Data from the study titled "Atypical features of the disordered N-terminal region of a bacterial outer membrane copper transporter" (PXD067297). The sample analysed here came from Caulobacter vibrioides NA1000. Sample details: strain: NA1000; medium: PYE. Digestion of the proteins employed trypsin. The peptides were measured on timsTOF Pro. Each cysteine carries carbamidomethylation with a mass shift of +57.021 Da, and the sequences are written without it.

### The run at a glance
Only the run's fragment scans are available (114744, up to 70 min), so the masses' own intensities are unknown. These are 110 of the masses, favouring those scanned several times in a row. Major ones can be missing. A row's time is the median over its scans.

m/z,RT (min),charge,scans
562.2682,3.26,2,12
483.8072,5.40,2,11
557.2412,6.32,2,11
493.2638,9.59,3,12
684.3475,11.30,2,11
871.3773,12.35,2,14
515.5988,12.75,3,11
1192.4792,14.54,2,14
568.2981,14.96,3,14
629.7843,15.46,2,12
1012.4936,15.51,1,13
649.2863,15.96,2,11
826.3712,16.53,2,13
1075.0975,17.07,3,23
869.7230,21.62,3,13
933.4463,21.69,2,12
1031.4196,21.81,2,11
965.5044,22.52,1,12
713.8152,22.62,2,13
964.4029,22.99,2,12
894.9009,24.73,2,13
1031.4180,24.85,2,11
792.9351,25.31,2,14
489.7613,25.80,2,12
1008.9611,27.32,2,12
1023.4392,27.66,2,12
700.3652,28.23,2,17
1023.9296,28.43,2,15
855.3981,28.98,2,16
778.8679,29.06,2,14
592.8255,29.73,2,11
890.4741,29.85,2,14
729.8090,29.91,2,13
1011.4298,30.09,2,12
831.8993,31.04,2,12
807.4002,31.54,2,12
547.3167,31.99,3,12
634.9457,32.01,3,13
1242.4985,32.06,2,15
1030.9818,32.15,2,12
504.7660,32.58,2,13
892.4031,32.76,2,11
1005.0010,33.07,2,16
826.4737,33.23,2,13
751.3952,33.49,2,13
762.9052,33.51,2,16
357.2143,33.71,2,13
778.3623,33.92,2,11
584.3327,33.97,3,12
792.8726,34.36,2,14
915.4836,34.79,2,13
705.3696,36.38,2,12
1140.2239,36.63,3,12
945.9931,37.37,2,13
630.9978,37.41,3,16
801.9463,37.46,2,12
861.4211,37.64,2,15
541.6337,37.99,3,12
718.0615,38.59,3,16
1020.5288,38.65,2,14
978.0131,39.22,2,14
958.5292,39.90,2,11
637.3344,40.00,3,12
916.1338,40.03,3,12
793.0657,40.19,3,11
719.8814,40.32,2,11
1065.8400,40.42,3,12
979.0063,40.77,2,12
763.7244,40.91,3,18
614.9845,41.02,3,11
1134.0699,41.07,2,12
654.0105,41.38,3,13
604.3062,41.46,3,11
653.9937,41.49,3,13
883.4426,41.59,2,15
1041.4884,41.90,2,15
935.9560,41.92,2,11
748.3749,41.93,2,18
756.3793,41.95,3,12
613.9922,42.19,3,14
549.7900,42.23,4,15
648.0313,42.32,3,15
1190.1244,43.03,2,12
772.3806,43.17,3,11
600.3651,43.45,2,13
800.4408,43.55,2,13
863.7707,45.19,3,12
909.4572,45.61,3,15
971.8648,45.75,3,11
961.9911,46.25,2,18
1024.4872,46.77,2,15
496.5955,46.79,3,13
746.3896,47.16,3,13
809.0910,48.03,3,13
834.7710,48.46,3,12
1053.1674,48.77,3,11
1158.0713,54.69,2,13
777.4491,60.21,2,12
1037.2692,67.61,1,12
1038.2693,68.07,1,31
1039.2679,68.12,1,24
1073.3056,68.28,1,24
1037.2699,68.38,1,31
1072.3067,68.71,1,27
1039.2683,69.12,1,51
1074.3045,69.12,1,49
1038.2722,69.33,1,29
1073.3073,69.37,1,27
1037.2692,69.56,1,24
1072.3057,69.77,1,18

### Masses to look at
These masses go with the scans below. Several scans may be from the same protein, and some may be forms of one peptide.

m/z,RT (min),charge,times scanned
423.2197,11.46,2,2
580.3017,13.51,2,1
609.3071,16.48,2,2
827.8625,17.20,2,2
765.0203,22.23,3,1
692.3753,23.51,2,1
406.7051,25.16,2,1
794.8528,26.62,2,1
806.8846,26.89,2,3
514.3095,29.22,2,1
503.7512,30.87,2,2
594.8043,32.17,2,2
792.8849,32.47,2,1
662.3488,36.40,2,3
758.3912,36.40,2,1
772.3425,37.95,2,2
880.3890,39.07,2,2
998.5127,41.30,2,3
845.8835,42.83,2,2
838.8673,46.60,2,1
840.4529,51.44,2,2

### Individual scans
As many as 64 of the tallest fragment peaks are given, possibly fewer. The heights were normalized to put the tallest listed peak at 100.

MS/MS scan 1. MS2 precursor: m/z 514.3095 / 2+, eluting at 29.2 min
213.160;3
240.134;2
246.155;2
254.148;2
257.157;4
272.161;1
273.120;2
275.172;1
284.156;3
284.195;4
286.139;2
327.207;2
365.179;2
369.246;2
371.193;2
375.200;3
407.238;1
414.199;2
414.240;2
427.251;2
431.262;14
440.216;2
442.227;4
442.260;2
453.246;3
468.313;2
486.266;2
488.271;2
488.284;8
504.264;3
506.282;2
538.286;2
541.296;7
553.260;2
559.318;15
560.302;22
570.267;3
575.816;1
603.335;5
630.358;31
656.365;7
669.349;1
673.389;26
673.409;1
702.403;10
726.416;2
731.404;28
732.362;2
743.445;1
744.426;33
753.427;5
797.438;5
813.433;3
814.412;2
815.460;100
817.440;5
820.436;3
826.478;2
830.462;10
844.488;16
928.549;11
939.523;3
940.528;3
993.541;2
Matches:
* VLAALEGVQK - 99%
Source protein: Catalase-peroxidase (katG, O31066)
Peak identities:
- b2, 213.160
- y2, 275.172
- b3, 284.195
- int(EGV), 286.139
- int(ALEG), 371.193
- int(EGVQ), 414.199
- y4-NH3, 414.240
- y4, 431.262
- b5, 468.313
- y5, 560.302
- y6-NH3, 656.365
- y6, 673.389
- y7-H2O, 726.416
- y7, 744.426
- y8, 815.460
- y9, 928.549

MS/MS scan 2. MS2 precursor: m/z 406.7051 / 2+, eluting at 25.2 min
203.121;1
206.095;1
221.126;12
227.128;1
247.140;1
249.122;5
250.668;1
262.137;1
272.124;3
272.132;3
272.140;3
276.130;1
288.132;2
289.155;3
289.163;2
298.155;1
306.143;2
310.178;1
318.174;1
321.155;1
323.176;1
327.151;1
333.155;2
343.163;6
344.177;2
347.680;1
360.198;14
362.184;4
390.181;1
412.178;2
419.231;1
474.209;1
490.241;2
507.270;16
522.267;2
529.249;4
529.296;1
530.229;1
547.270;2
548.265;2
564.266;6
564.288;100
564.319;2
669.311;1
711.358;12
Matches:
* TFGFAGGR - 99%
Source protein: Catalase-peroxidase (katG, O31066)
Peak identities:
- a2, 221.126
- b2, 249.122
- y3-NH3, 272.132
- b3-H2O, 288.132
- y3, 289.163
- b3, 306.143
- int(GFAG), 333.155
- y4, 360.198
- y5-NH3, 490.241
- y5, 507.270
- y6-NH3, 547.270
- y6, 564.288
- y7, 711.358

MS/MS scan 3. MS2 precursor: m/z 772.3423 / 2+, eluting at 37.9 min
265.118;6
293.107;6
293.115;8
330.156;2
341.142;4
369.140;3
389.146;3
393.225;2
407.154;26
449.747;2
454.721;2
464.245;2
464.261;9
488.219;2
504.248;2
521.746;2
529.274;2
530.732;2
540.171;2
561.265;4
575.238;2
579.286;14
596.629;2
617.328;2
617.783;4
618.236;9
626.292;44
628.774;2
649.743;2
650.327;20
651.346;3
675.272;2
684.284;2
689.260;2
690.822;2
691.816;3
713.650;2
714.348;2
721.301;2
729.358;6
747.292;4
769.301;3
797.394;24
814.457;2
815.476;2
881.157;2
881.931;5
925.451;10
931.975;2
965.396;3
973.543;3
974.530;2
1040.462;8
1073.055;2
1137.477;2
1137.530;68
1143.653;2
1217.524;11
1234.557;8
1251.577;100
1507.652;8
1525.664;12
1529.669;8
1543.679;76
Matches:
* YENPDQFADAFAR - 99%
Source protein: Catalase-peroxidase (katG, O31066)
Peak identities:
- a2, 265.118
- b2, 293.115
- b3-H2O, 389.146
- y3, 393.225
- b3, 407.154
- y8-NH3++, 454.721
- y4, 464.261
- y5, 579.286
- y11-NH3++, 617.783
- y11++, 626.292
- y6, 650.327
- y12++, 690.822
- b6, 747.292
- y7, 797.394
- y8, 925.451
- b8, 965.396
- y10, 1137.530
- y11-NH3, 1234.557
- y11, 1251.577
- precursor, 1543.679

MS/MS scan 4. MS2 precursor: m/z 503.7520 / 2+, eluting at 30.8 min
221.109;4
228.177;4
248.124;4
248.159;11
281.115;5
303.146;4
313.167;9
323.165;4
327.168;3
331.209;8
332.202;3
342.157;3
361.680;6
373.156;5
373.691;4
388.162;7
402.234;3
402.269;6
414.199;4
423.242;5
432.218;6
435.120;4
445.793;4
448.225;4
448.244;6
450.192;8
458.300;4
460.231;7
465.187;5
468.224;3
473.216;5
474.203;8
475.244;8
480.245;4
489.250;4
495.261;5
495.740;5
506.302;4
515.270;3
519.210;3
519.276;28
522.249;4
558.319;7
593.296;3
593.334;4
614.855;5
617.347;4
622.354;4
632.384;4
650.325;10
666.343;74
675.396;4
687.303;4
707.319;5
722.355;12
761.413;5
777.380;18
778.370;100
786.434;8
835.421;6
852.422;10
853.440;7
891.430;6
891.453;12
Matches:
* GPWFAAETK - 99%
Source protein: peptidylprolyl isomerase (CCNA_01654, A0A0H3C747)
Peak identities:
- y2, 248.159
- a3, 313.167
- y4, 448.244
- y8++, 475.244
- y5, 519.276
- y6, 666.343
- y7, 852.422

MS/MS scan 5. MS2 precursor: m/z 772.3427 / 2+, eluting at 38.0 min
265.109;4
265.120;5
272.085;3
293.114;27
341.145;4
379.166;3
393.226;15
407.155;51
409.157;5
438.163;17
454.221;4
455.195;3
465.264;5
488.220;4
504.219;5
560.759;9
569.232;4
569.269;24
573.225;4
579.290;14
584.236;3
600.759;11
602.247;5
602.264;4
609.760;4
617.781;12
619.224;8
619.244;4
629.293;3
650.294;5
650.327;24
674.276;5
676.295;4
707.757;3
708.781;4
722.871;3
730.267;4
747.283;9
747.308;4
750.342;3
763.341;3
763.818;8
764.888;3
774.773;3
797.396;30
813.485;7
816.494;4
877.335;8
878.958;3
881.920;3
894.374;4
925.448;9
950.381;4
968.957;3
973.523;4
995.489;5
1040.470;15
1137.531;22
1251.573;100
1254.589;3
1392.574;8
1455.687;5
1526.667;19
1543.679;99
Same precursor as scan 3 and at about the same time. Shared peaks include scan 3's b6, y3, y5, y6, y7, y8, y10 and y11.
Matches:
* YENPDQFADAFAR - 99%
Source protein: Catalase-peroxidase (katG, O31066)
Peak identities:
- a2, 265.120
- b2, 293.114
- int(ENP), 341.145
- a3, 379.166
- y3, 393.226
- b3, 407.155
- y8-H2O++, 454.221
- y10-NH3++, 560.759
- y10++, 569.269
- y5, 579.290
- y11-NH3++, 617.781
- b5, 619.244
- y6, 650.327
- int(PDQFAD), 674.276
- b6-NH3, 730.267
- b6, 747.283
- precursor-H2O++, 763.341
- y7, 797.396
- b7-NH3, 877.335
- b7, 894.374
- y8, 925.448
- y9, 1040.470
- y10, 1137.531
- y11, 1251.573
- precursor, 1543.679

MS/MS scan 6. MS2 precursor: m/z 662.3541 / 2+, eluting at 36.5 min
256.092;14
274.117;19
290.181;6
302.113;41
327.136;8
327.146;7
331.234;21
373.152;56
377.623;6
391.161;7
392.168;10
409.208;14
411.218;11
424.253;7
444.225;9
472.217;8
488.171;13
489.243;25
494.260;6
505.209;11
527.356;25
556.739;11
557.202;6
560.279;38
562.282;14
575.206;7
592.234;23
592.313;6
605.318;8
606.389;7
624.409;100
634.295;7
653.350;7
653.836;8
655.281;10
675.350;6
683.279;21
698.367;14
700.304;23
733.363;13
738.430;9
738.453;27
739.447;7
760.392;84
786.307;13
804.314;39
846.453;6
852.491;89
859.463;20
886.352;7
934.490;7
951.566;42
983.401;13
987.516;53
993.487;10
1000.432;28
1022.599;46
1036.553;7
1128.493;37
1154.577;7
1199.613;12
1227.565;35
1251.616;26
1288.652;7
Matches:
* DWAVNNPPVLAK - 99%
Source protein: Catalase-peroxidase (katG, O31066)
Peak identities:
- a2, 274.117
- b2, 302.113
- y3, 331.234
- b3, 373.152
- a4, 444.225
- b4, 472.217
- y5, 527.356
- y6, 624.409
- precursor-H2O++, 653.350
- precursor-NH3++, 653.836
- b6-NH3, 683.279
- b6, 700.304
- y7, 738.453
- y8, 852.491
- y9, 951.566
- b9, 993.487
- y10, 1022.599
Apparently also in the isolation window: NEFNSPDPVQVVTAEQGR (3+, m/z 662.99): b3 391.161, y4 489.243, y5 560.279, b5 592.234, y7 760.392, b7 804.314, y8 859.463, y9 987.516, b9 1000.432, b10 1128.493, b11 1227.565

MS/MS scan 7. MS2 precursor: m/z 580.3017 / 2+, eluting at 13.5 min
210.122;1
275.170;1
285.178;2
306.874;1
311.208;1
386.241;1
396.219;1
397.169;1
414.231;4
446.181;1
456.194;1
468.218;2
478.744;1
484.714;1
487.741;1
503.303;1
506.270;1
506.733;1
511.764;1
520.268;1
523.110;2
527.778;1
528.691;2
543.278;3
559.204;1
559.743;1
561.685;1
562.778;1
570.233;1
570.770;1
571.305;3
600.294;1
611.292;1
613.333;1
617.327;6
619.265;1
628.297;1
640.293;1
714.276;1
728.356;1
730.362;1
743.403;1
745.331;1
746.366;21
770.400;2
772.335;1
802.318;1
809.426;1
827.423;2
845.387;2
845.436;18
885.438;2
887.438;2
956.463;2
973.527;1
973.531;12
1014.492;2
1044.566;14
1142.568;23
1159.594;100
Matches:
* DAKVEDNIAGK - 99%
Source protein: Catalase-peroxidase (katG, O31066)
Peak identities:
- y3, 275.170
- a4, 386.241
- b4-H2O, 396.219
- b4, 414.231
- b9++, 478.744
- b5, 543.278
- precursor-H2O++, 571.305
- y6-NH3, 600.294
- y6, 617.327
- b6-H2O, 640.293
- y7-H2O, 728.356
- y7, 746.366
- b7, 772.335
- y8-H2O, 827.423
- y8, 845.436
- b8, 885.438
- b9, 956.463
- y9, 973.531
- y10, 1044.566
- precursor, 1159.594

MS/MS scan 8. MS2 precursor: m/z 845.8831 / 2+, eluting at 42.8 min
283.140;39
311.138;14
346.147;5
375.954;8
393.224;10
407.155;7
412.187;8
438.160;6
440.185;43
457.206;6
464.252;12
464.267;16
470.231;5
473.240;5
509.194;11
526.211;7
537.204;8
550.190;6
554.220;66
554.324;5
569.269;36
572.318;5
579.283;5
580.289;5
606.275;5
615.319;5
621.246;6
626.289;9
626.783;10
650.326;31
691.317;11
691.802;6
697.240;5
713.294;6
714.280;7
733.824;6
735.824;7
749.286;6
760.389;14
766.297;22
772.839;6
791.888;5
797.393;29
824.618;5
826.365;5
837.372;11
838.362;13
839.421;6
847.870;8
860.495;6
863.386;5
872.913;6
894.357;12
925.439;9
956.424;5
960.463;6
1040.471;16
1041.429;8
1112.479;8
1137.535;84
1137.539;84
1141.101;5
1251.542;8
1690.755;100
Compared with scan 5, this peptide measures about 147.08 Da heavier. Recurring here: scan 5's y3, y5, y6, y7, y8, y9, y10 and y10++. Moved by the same mass: scan 5's b2 to 440.185 (b3 here), b6 to 894.357 (b7 here).
Matches:
* FYENPDQFADAFAR - 99%
Source protein: Catalase-peroxidase (katG, O31066)
Peak identities:
- a2, 283.140
- b2, 311.138
- y3, 393.224
- int(YEN), 407.155
- a3, 412.187
- b3, 440.185
- y4, 464.267
- b4-NH3, 537.204
- b4, 554.220
- y10++, 569.269
- y5, 579.283
- y11++, 626.289
- y6, 650.326
- b6-NH3, 749.286
- b6, 766.297
- y7, 797.393
- precursor-NH3++, 837.372
- b7, 894.357
- y8, 925.439
- y9, 1040.471
- b8, 1041.429
- b9, 1112.479
- y10, 1137.535
- precursor, 1690.755

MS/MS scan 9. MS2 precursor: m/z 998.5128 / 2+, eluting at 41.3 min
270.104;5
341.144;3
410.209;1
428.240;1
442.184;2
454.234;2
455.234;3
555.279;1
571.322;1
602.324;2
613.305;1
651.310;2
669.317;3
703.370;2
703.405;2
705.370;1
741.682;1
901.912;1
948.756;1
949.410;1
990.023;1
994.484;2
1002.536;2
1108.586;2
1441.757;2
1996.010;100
Matches:
* GPDAITGGPEVIWTQTPTR - 90%
Source protein: Catalase-peroxidase (katG, O31066)
Peak identities:
- b3, 270.104
- b4, 341.144
- b5, 454.234
- b6, 555.279
- y5, 602.324
- b8-H2O, 651.310
- b8, 669.317
- y6, 703.370
- b11, 994.484
- y8, 1002.536
- y13, 1441.757
- precursor, 1996.010

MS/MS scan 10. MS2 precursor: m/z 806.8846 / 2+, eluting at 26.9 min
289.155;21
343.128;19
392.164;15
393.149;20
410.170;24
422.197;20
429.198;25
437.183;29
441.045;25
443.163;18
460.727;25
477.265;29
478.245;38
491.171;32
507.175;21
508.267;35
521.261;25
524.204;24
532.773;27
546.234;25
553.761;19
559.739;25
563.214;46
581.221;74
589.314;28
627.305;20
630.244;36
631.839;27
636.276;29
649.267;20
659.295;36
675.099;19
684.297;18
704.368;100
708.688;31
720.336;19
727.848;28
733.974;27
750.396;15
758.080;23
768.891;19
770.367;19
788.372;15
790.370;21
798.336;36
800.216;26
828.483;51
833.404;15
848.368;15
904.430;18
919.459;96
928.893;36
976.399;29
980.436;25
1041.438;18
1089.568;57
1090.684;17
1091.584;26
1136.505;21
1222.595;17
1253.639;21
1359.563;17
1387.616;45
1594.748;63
Matches:
* SADSYGLNTGGLSTNR - 90%
Source protein: OAR protein (CCNA_00776, A0A0H3C5J4)
Peak identities:
- b4-H2O, 343.128
- y10-NH3++, 508.267
- b5, 524.204
- b6-H2O, 563.214
- b6, 581.221
- y7, 704.368
- y14++, 727.848
- y9, 919.459
- y11, 1089.568

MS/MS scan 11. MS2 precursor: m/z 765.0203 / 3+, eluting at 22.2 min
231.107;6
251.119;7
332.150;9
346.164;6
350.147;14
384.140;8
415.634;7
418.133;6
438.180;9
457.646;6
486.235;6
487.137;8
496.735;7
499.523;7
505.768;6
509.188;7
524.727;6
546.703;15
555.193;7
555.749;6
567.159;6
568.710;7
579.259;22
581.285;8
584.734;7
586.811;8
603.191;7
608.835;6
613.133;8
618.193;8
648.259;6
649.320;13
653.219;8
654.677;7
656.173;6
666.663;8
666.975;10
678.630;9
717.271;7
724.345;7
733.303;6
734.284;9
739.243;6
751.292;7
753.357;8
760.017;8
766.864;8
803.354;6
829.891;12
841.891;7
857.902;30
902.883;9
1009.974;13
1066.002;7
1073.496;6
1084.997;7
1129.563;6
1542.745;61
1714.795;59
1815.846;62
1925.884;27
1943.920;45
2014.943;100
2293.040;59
Matches:
* FMAQTGDPTNTGEGGSDRPNLK - 90%
Source protein: peptidylprolyl isomerase (CCNA_01654, A0A0H3C747)
Peak identities:
- a2, 251.119
- b5, 579.259
- b7-H2O, 733.303
- b7-NH3, 734.284
- y17++, 857.902
- b18-H2O++, 902.883
- y21++, 1073.496
- y11, 1129.563
- y15, 1542.745
- y17, 1714.795
- y18, 1815.846
- y19-H2O, 1925.884
- y19, 1943.920
- y20, 2014.943
- precursor, 2293.040

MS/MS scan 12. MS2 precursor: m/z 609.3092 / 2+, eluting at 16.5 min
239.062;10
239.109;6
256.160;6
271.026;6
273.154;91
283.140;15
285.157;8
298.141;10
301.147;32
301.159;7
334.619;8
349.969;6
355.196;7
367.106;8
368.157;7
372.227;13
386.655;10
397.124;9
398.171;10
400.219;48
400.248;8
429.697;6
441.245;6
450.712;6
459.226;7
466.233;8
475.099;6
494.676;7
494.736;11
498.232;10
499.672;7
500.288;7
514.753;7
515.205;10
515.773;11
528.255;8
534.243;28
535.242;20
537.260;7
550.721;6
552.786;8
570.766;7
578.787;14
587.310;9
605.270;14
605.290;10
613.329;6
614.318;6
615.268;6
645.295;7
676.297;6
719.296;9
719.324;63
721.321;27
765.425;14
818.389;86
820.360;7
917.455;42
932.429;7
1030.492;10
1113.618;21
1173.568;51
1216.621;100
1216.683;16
Matches:
* SGGVVVNAQCAR - 90%
Source protein: OAR protein (CCNA_00776, A0A0H3C5J4)
Peak identities:
- a4, 273.154
- b4-H2O, 283.140
- int(VNA), 285.157
- b4, 301.147
- b5, 400.219
- y8++, 459.226
- y4, 534.243
- y4 M+1, 535.242
- y5, 605.290
- b7, 613.329
- y6, 719.324
- y7, 818.389
- y8, 917.455

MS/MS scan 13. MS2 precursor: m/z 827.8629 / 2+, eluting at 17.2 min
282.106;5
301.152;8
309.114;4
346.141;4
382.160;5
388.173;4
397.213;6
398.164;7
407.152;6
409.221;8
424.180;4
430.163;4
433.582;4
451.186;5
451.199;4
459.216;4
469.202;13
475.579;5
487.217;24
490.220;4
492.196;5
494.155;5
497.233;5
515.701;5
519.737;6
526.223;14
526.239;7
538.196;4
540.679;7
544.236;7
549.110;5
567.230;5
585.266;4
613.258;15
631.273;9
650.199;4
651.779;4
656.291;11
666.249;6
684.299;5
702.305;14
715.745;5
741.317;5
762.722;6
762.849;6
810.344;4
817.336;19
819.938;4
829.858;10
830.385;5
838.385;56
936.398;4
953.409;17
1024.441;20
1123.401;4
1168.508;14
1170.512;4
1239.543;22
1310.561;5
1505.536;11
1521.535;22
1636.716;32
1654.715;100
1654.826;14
Matches:
* ADGTAAGSADPTCAAYR - 99%
Source protein: OAR protein (CCNA_00776, A0A0H3C5J4)
Peak identities:
- int(GTAA), 301.152
- b5-H2O, 398.164
- y3, 409.221
- b6-H2O, 469.202
- b6, 487.217
- b7-H2O, 526.223
- b7, 544.236
- b8-H2O, 613.258
- b8, 631.273
- b9-H2O, 684.299
- b9, 702.305
- b10, 817.336
- y7, 838.385
- y8-NH3, 936.398
- y8, 953.409
- y9, 1024.441
- y11, 1168.508
- y12, 1239.543
- y13, 1310.561
- precursor, 1654.715

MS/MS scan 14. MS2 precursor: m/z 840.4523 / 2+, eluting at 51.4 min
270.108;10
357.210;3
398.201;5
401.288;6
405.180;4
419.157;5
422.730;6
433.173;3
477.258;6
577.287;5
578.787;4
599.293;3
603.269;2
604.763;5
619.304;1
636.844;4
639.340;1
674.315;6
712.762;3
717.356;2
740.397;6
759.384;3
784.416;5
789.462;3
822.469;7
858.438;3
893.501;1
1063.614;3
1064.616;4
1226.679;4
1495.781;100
Matches:
* IAPGDYGLAALTATAFK - 90%
Source protein: Guanine-hypoxanthine permease (CCNA_00186, A0A0H3C2Z3)
Peak identities:
- int(PGD), 270.108
- int(AALT), 357.210
- int(PGDY), 433.173
- b7, 674.315
- y8, 822.469
- b9, 858.438
- y11, 1063.614
- y11 M+1, 1064.616
- y12, 1226.679
- y15, 1495.781

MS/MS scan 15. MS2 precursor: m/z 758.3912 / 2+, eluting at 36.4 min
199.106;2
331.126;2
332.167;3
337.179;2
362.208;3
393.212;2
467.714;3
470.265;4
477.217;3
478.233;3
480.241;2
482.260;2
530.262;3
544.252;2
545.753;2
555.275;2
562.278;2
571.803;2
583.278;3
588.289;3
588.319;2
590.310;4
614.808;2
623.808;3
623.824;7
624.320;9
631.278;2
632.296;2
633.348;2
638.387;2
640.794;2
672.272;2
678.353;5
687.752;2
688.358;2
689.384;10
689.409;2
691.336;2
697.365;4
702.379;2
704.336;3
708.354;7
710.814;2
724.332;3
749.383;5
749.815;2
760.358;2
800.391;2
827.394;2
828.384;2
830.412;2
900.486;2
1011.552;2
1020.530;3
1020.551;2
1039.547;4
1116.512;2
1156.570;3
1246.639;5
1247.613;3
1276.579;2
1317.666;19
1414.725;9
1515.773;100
Matches:
* TPAPESIMVIDTNK - 85%
* TPAPETVMVIDTNK - 15%
Source protein: peptidylprolyl isomerase (CCNA_01654, A0A0H3C747)
Peak identities (best match):
- b2, 199.106
- int(DTN), 331.126
- y3, 362.208
- b5-H2O, 478.233
- a6, 555.275
- b6, 583.278
- y5, 590.310
- y11-H2O++, 614.808
- y11++, 623.824
- y11++ M+1, 624.320
- b7-H2O, 678.353
- y6, 689.384
- precursor-H2O++, 749.383
- b8, 827.394
- a10, 1011.552
- y9, 1020.530
- b10, 1039.547
- y11, 1246.639
- y12, 1317.666
- y13, 1414.725
- precursor, 1515.773

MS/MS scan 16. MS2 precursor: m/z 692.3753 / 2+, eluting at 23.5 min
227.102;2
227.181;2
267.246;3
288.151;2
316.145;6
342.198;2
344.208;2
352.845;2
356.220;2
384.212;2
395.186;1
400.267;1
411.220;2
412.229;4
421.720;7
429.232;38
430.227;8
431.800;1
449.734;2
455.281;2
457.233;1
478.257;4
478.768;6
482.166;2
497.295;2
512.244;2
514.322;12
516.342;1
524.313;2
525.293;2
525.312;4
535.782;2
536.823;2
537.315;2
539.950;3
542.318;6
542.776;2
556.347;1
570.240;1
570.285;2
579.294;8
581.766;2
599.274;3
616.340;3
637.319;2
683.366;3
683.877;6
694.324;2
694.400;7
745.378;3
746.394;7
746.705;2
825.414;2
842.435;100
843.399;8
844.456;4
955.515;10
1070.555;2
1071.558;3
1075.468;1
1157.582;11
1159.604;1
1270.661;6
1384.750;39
Matches:
* LLSDIPESERPK - 99%
Source protein: peptidylprolyl isomerase (CCNA_01654, A0A0H3C747)
Peak identities:
- int(PE), 227.102
- y3, 400.267
- b4-H2O, 411.220
- y7++, 421.720
- b4, 429.232
- y8++, 478.257
- a5, 514.322
- b5-H2O, 524.313
- y9++, 535.782
- b5, 542.318
- y10-H2O++, 570.285
- y10++, 579.294
- int(PESER), 599.274
- y5, 616.340
- precursor-H2O++, 683.366
- precursor-NH3++, 683.877
- y6, 745.378
- y7-NH3, 825.414
- y7, 842.435
- y8, 955.515
- y9, 1070.555
- y10, 1157.582
- y11, 1270.661

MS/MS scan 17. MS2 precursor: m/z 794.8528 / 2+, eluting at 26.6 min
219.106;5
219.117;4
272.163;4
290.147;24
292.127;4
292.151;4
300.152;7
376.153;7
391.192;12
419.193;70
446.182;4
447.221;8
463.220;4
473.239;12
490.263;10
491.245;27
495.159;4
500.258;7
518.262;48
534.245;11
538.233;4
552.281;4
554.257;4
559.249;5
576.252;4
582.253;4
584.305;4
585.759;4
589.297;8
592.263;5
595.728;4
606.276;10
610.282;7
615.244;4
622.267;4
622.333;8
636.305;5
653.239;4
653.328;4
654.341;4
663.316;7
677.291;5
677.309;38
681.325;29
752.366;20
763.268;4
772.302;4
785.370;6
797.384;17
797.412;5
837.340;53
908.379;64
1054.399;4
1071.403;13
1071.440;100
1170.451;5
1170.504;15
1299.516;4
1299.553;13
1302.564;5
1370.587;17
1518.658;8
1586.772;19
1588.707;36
Matches:
* AFAEVYACADSQEK - 99%
Source protein: Catalase-peroxidase (katG, O31066)
Peak identities:
- b2, 219.117
- b3, 290.147
- b4, 419.193
- y8-NH3++, 446.182
- int(FAEV), 447.221
- int(AEVY), 463.220
- y4-H2O, 473.239
- a5, 490.263
- y4, 491.245
- b5, 518.262
- y10++, 585.759
- y5, 606.276
- a6, 653.328
- b6-H2O, 663.316
- y12-NH3++, 677.291
- y6, 677.309
- b6, 681.325
- b7, 752.366
- y7, 837.340
- y8, 908.379
- y9, 1071.440
- y10, 1170.504
- y11, 1299.553
- y12, 1370.587

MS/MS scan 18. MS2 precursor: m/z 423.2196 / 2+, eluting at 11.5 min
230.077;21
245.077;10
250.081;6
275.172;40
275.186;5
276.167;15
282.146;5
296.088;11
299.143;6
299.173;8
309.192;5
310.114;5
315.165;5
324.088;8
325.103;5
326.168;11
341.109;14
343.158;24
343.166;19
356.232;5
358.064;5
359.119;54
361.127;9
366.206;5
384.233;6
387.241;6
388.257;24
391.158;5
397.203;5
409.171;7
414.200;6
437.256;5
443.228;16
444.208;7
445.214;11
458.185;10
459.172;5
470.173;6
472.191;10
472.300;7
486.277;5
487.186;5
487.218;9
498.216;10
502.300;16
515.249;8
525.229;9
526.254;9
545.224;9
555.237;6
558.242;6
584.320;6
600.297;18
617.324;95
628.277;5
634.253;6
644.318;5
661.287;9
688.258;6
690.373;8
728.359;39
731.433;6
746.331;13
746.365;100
Relative to scan 7, this peptide measures about 314.16 Da lighter. Recurring here: that scan's y3, y6 and y7.
Matches:
* VEDNIAGK - 99%
Source protein: Catalase-peroxidase (katG, O31066)
Peak identities:
- int(DN), 230.077
- int(ED), 245.077
- y3, 275.172
- int(NIA), 299.173
- int(EDN-H2O), 341.109
- int(DNI), 343.158
- int(EDN), 359.119
- y4, 388.257
- int(DNIA), 414.200
- b4, 458.185
- y5, 502.300
- y6-NH3, 600.297
- y6, 617.324
- y7-H2O, 728.359
- y7, 746.365

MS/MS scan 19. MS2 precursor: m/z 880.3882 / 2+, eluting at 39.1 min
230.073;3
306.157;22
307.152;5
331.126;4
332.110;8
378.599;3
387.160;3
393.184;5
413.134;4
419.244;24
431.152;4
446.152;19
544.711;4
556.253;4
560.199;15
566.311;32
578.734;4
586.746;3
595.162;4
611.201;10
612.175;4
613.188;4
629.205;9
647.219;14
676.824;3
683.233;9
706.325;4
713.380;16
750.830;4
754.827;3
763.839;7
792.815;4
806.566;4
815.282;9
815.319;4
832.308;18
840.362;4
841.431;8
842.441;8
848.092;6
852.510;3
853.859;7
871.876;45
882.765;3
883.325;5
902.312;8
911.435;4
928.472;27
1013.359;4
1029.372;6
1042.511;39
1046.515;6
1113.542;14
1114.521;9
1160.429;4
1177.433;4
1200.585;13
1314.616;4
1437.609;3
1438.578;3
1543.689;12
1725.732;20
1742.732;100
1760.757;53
Matches:
* SEDNNSANSQFFLMR - 99%
Source protein: peptidylprolyl isomerase (CCNA_01654, A0A0H3C747)
Peak identities:
- y2, 306.157
- b3, 332.110
- int(NNSA), 387.160
- y3, 419.244
- int(DNNS), 431.152
- b4, 446.152
- b5, 560.199
- y4, 566.311
- b6-H2O, 629.205
- b6, 647.219
- y12-NH3++, 706.325
- y5, 713.380
- y13-NH3++, 763.839
- b8-NH3, 815.282
- b8, 832.308
- y6, 841.431
- y6 M+1, 842.441
- precursor-NH3++, 871.876
- b9-NH3, 902.312
- y7-NH3, 911.435
- y7, 928.472
- b10-H2O, 1029.372
- y8, 1042.511
- y9, 1113.542
- b11-NH3, 1177.433
- y10, 1200.585
- y11, 1314.616
- b13-NH3, 1437.609
- y13, 1543.689

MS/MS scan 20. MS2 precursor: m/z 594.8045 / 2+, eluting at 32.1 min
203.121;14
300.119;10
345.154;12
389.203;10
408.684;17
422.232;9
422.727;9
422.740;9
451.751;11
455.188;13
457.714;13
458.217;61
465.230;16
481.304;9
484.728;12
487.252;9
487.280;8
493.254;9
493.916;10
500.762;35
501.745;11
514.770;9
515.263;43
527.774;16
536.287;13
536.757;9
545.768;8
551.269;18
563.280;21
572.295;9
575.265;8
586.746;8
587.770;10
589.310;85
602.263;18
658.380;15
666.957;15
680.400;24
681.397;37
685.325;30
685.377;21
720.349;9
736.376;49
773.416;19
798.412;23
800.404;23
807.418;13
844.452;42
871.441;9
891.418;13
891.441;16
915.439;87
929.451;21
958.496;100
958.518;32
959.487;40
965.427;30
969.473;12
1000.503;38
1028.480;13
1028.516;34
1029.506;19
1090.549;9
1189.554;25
Matches:
* VMNADRLDLAA - 99%
Source protein: Catalase-peroxidase (katG, O31066)
Peak identities:
- a2, 203.121
- b3, 345.154
- y4, 389.203
- y8++, 422.727
- b8++, 458.217
- b9++, 514.770
- y10-NH3++, 536.757
- y6, 658.380
- y7, 773.416
- b7, 800.404
- y8, 844.452
- b8, 915.439
- y9, 958.496
- b9, 1028.516
Apparently also in the isolation window: YGYAFPPGYR (2+, m/z 595.78): y5 589.310, b5 602.263, y6 736.376, y7 807.418

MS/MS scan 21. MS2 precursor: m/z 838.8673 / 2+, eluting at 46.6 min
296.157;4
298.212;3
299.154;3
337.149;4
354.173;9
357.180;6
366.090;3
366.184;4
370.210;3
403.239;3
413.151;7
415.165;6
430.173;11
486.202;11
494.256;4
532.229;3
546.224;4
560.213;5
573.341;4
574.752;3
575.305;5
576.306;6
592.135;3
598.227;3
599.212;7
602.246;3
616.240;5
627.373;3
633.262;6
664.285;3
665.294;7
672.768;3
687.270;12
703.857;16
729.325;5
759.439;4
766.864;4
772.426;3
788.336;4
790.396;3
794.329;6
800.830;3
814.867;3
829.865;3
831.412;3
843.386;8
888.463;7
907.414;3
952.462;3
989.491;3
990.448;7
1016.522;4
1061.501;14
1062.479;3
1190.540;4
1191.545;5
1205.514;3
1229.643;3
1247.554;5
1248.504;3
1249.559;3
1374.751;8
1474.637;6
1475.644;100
Matches:
* SNPMGEAFDYAEAFK - 99%
Source protein: Catalase-peroxidase (katG, O31066)
Peak identities:
- b4-NH3, 413.151
- int(PMGE), 415.165
- b4, 430.173
- int(PMGEA), 486.202
- y4, 494.256
- b6-H2O, 598.227
- b6-NH3, 599.212
- b6, 616.240
- b7, 687.270
- y13-H2O++, 729.325
- precursor-H2O++, 829.865
- y7, 843.386
- y8, 990.448
- y9, 1061.501
- y10, 1190.540
- y10 M+1, 1191.545
- y11, 1247.554
- y13, 1475.644

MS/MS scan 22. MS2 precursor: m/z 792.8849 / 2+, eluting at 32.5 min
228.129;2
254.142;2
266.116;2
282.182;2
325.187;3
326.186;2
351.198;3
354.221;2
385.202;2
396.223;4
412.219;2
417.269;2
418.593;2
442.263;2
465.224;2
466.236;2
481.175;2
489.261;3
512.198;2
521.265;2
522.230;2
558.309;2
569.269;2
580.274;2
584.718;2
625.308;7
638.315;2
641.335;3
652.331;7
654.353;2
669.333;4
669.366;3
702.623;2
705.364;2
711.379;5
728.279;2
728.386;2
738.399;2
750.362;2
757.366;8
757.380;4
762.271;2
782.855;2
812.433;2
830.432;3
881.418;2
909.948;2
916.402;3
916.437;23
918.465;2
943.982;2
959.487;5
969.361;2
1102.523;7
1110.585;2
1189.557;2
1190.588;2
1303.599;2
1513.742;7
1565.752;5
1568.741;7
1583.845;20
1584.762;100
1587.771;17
Matches:
* APLNSWPDNTNLDK - 99%
Source protein: Catalase-peroxidase (katG, O31066)
Peak identities:
- b3, 282.182
- int(PLN), 325.187
- b4, 396.223
- int(PLNS), 412.219
- b5-NH3, 466.236
- y4, 489.261
- b6, 669.333
- y13++, 757.366
- b8, 881.418
- y8, 916.437
- y9, 1102.523
- y10, 1189.557
- y11, 1303.599
- y13, 1513.742
- precursor, 1584.762

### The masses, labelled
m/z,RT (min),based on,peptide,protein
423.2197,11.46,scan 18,VEDNIAGK,katG
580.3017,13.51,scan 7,DAKVEDNIAGK,katG
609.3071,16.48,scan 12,SGGVVVNAQCAR,OAR protein (A0A0H3C5J4)
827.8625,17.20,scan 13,ADGTAAGSADPTCAAYR,OAR protein (A0A0H3C5J4)
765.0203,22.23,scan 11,FMAQTGDPTNTGEGGSDRPNLK,peptidylprolyl isomerase (A0A0H3C747)
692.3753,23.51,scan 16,LLSDIPESERPK,peptidylprolyl isomerase (A0A0H3C747)
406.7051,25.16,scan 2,TFGFAGGR,katG
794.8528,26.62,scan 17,AFAEVYACADSQEK,katG
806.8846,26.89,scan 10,SADSYGLNTGGLSTNR,OAR protein (A0A0H3C5J4)
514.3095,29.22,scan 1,VLAALEGVQK,katG
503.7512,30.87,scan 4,GPWFAAETK,peptidylprolyl isomerase (A0A0H3C747)
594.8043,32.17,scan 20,VMNADRLDLAA,katG
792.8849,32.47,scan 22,APLNSWPDNTNLDK,katG
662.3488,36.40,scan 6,DWAVNNPPVLAK,katG
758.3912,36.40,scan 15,TPAPESIMVIDTNK,peptidylprolyl isomerase (A0A0H3C747)
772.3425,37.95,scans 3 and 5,YENPDQFADAFAR,katG
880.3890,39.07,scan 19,SEDNNSANSQFFLMR,peptidylprolyl isomerase (A0A0H3C747)
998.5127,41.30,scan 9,GPDAITGGPEVIWTQTPTR,katG
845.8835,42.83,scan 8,FYENPDQFADAFAR,katG
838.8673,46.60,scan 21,SNPMGEAFDYAEAFK,katG
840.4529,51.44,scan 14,IAPGDYGLAALTATAFK,Guanine-hypoxanthine permease (A0A0H3C2Z3)

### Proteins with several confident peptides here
- Scans 1, 2, 3, 5, 6, 7, 8, 9, 17, 18, 20, 21 and 22: 12 peptides of Catalase-peroxidase (katG, O31066). These scans cover residues 2-12, 43-57, 118-131, 168-175, 297-315, 384-397, 491-512, 692-705 and 717-727 of its 727 residues.
- Scans 4, 11, 15, 16 and 19: 5 peptides of peptidylprolyl isomerase (CCNA_01654, A0A0H3C747). These scans cover residues 37-50, 90-111, 175-189, 233-244 and 252-260 of its 282 residues.
- Scans 10, 12 and 13: 3 peptides of OAR protein (CCNA_00776, A0A0H3C5J4). These scans cover residues 204-219 and 1126-1154 of its 1187 residues.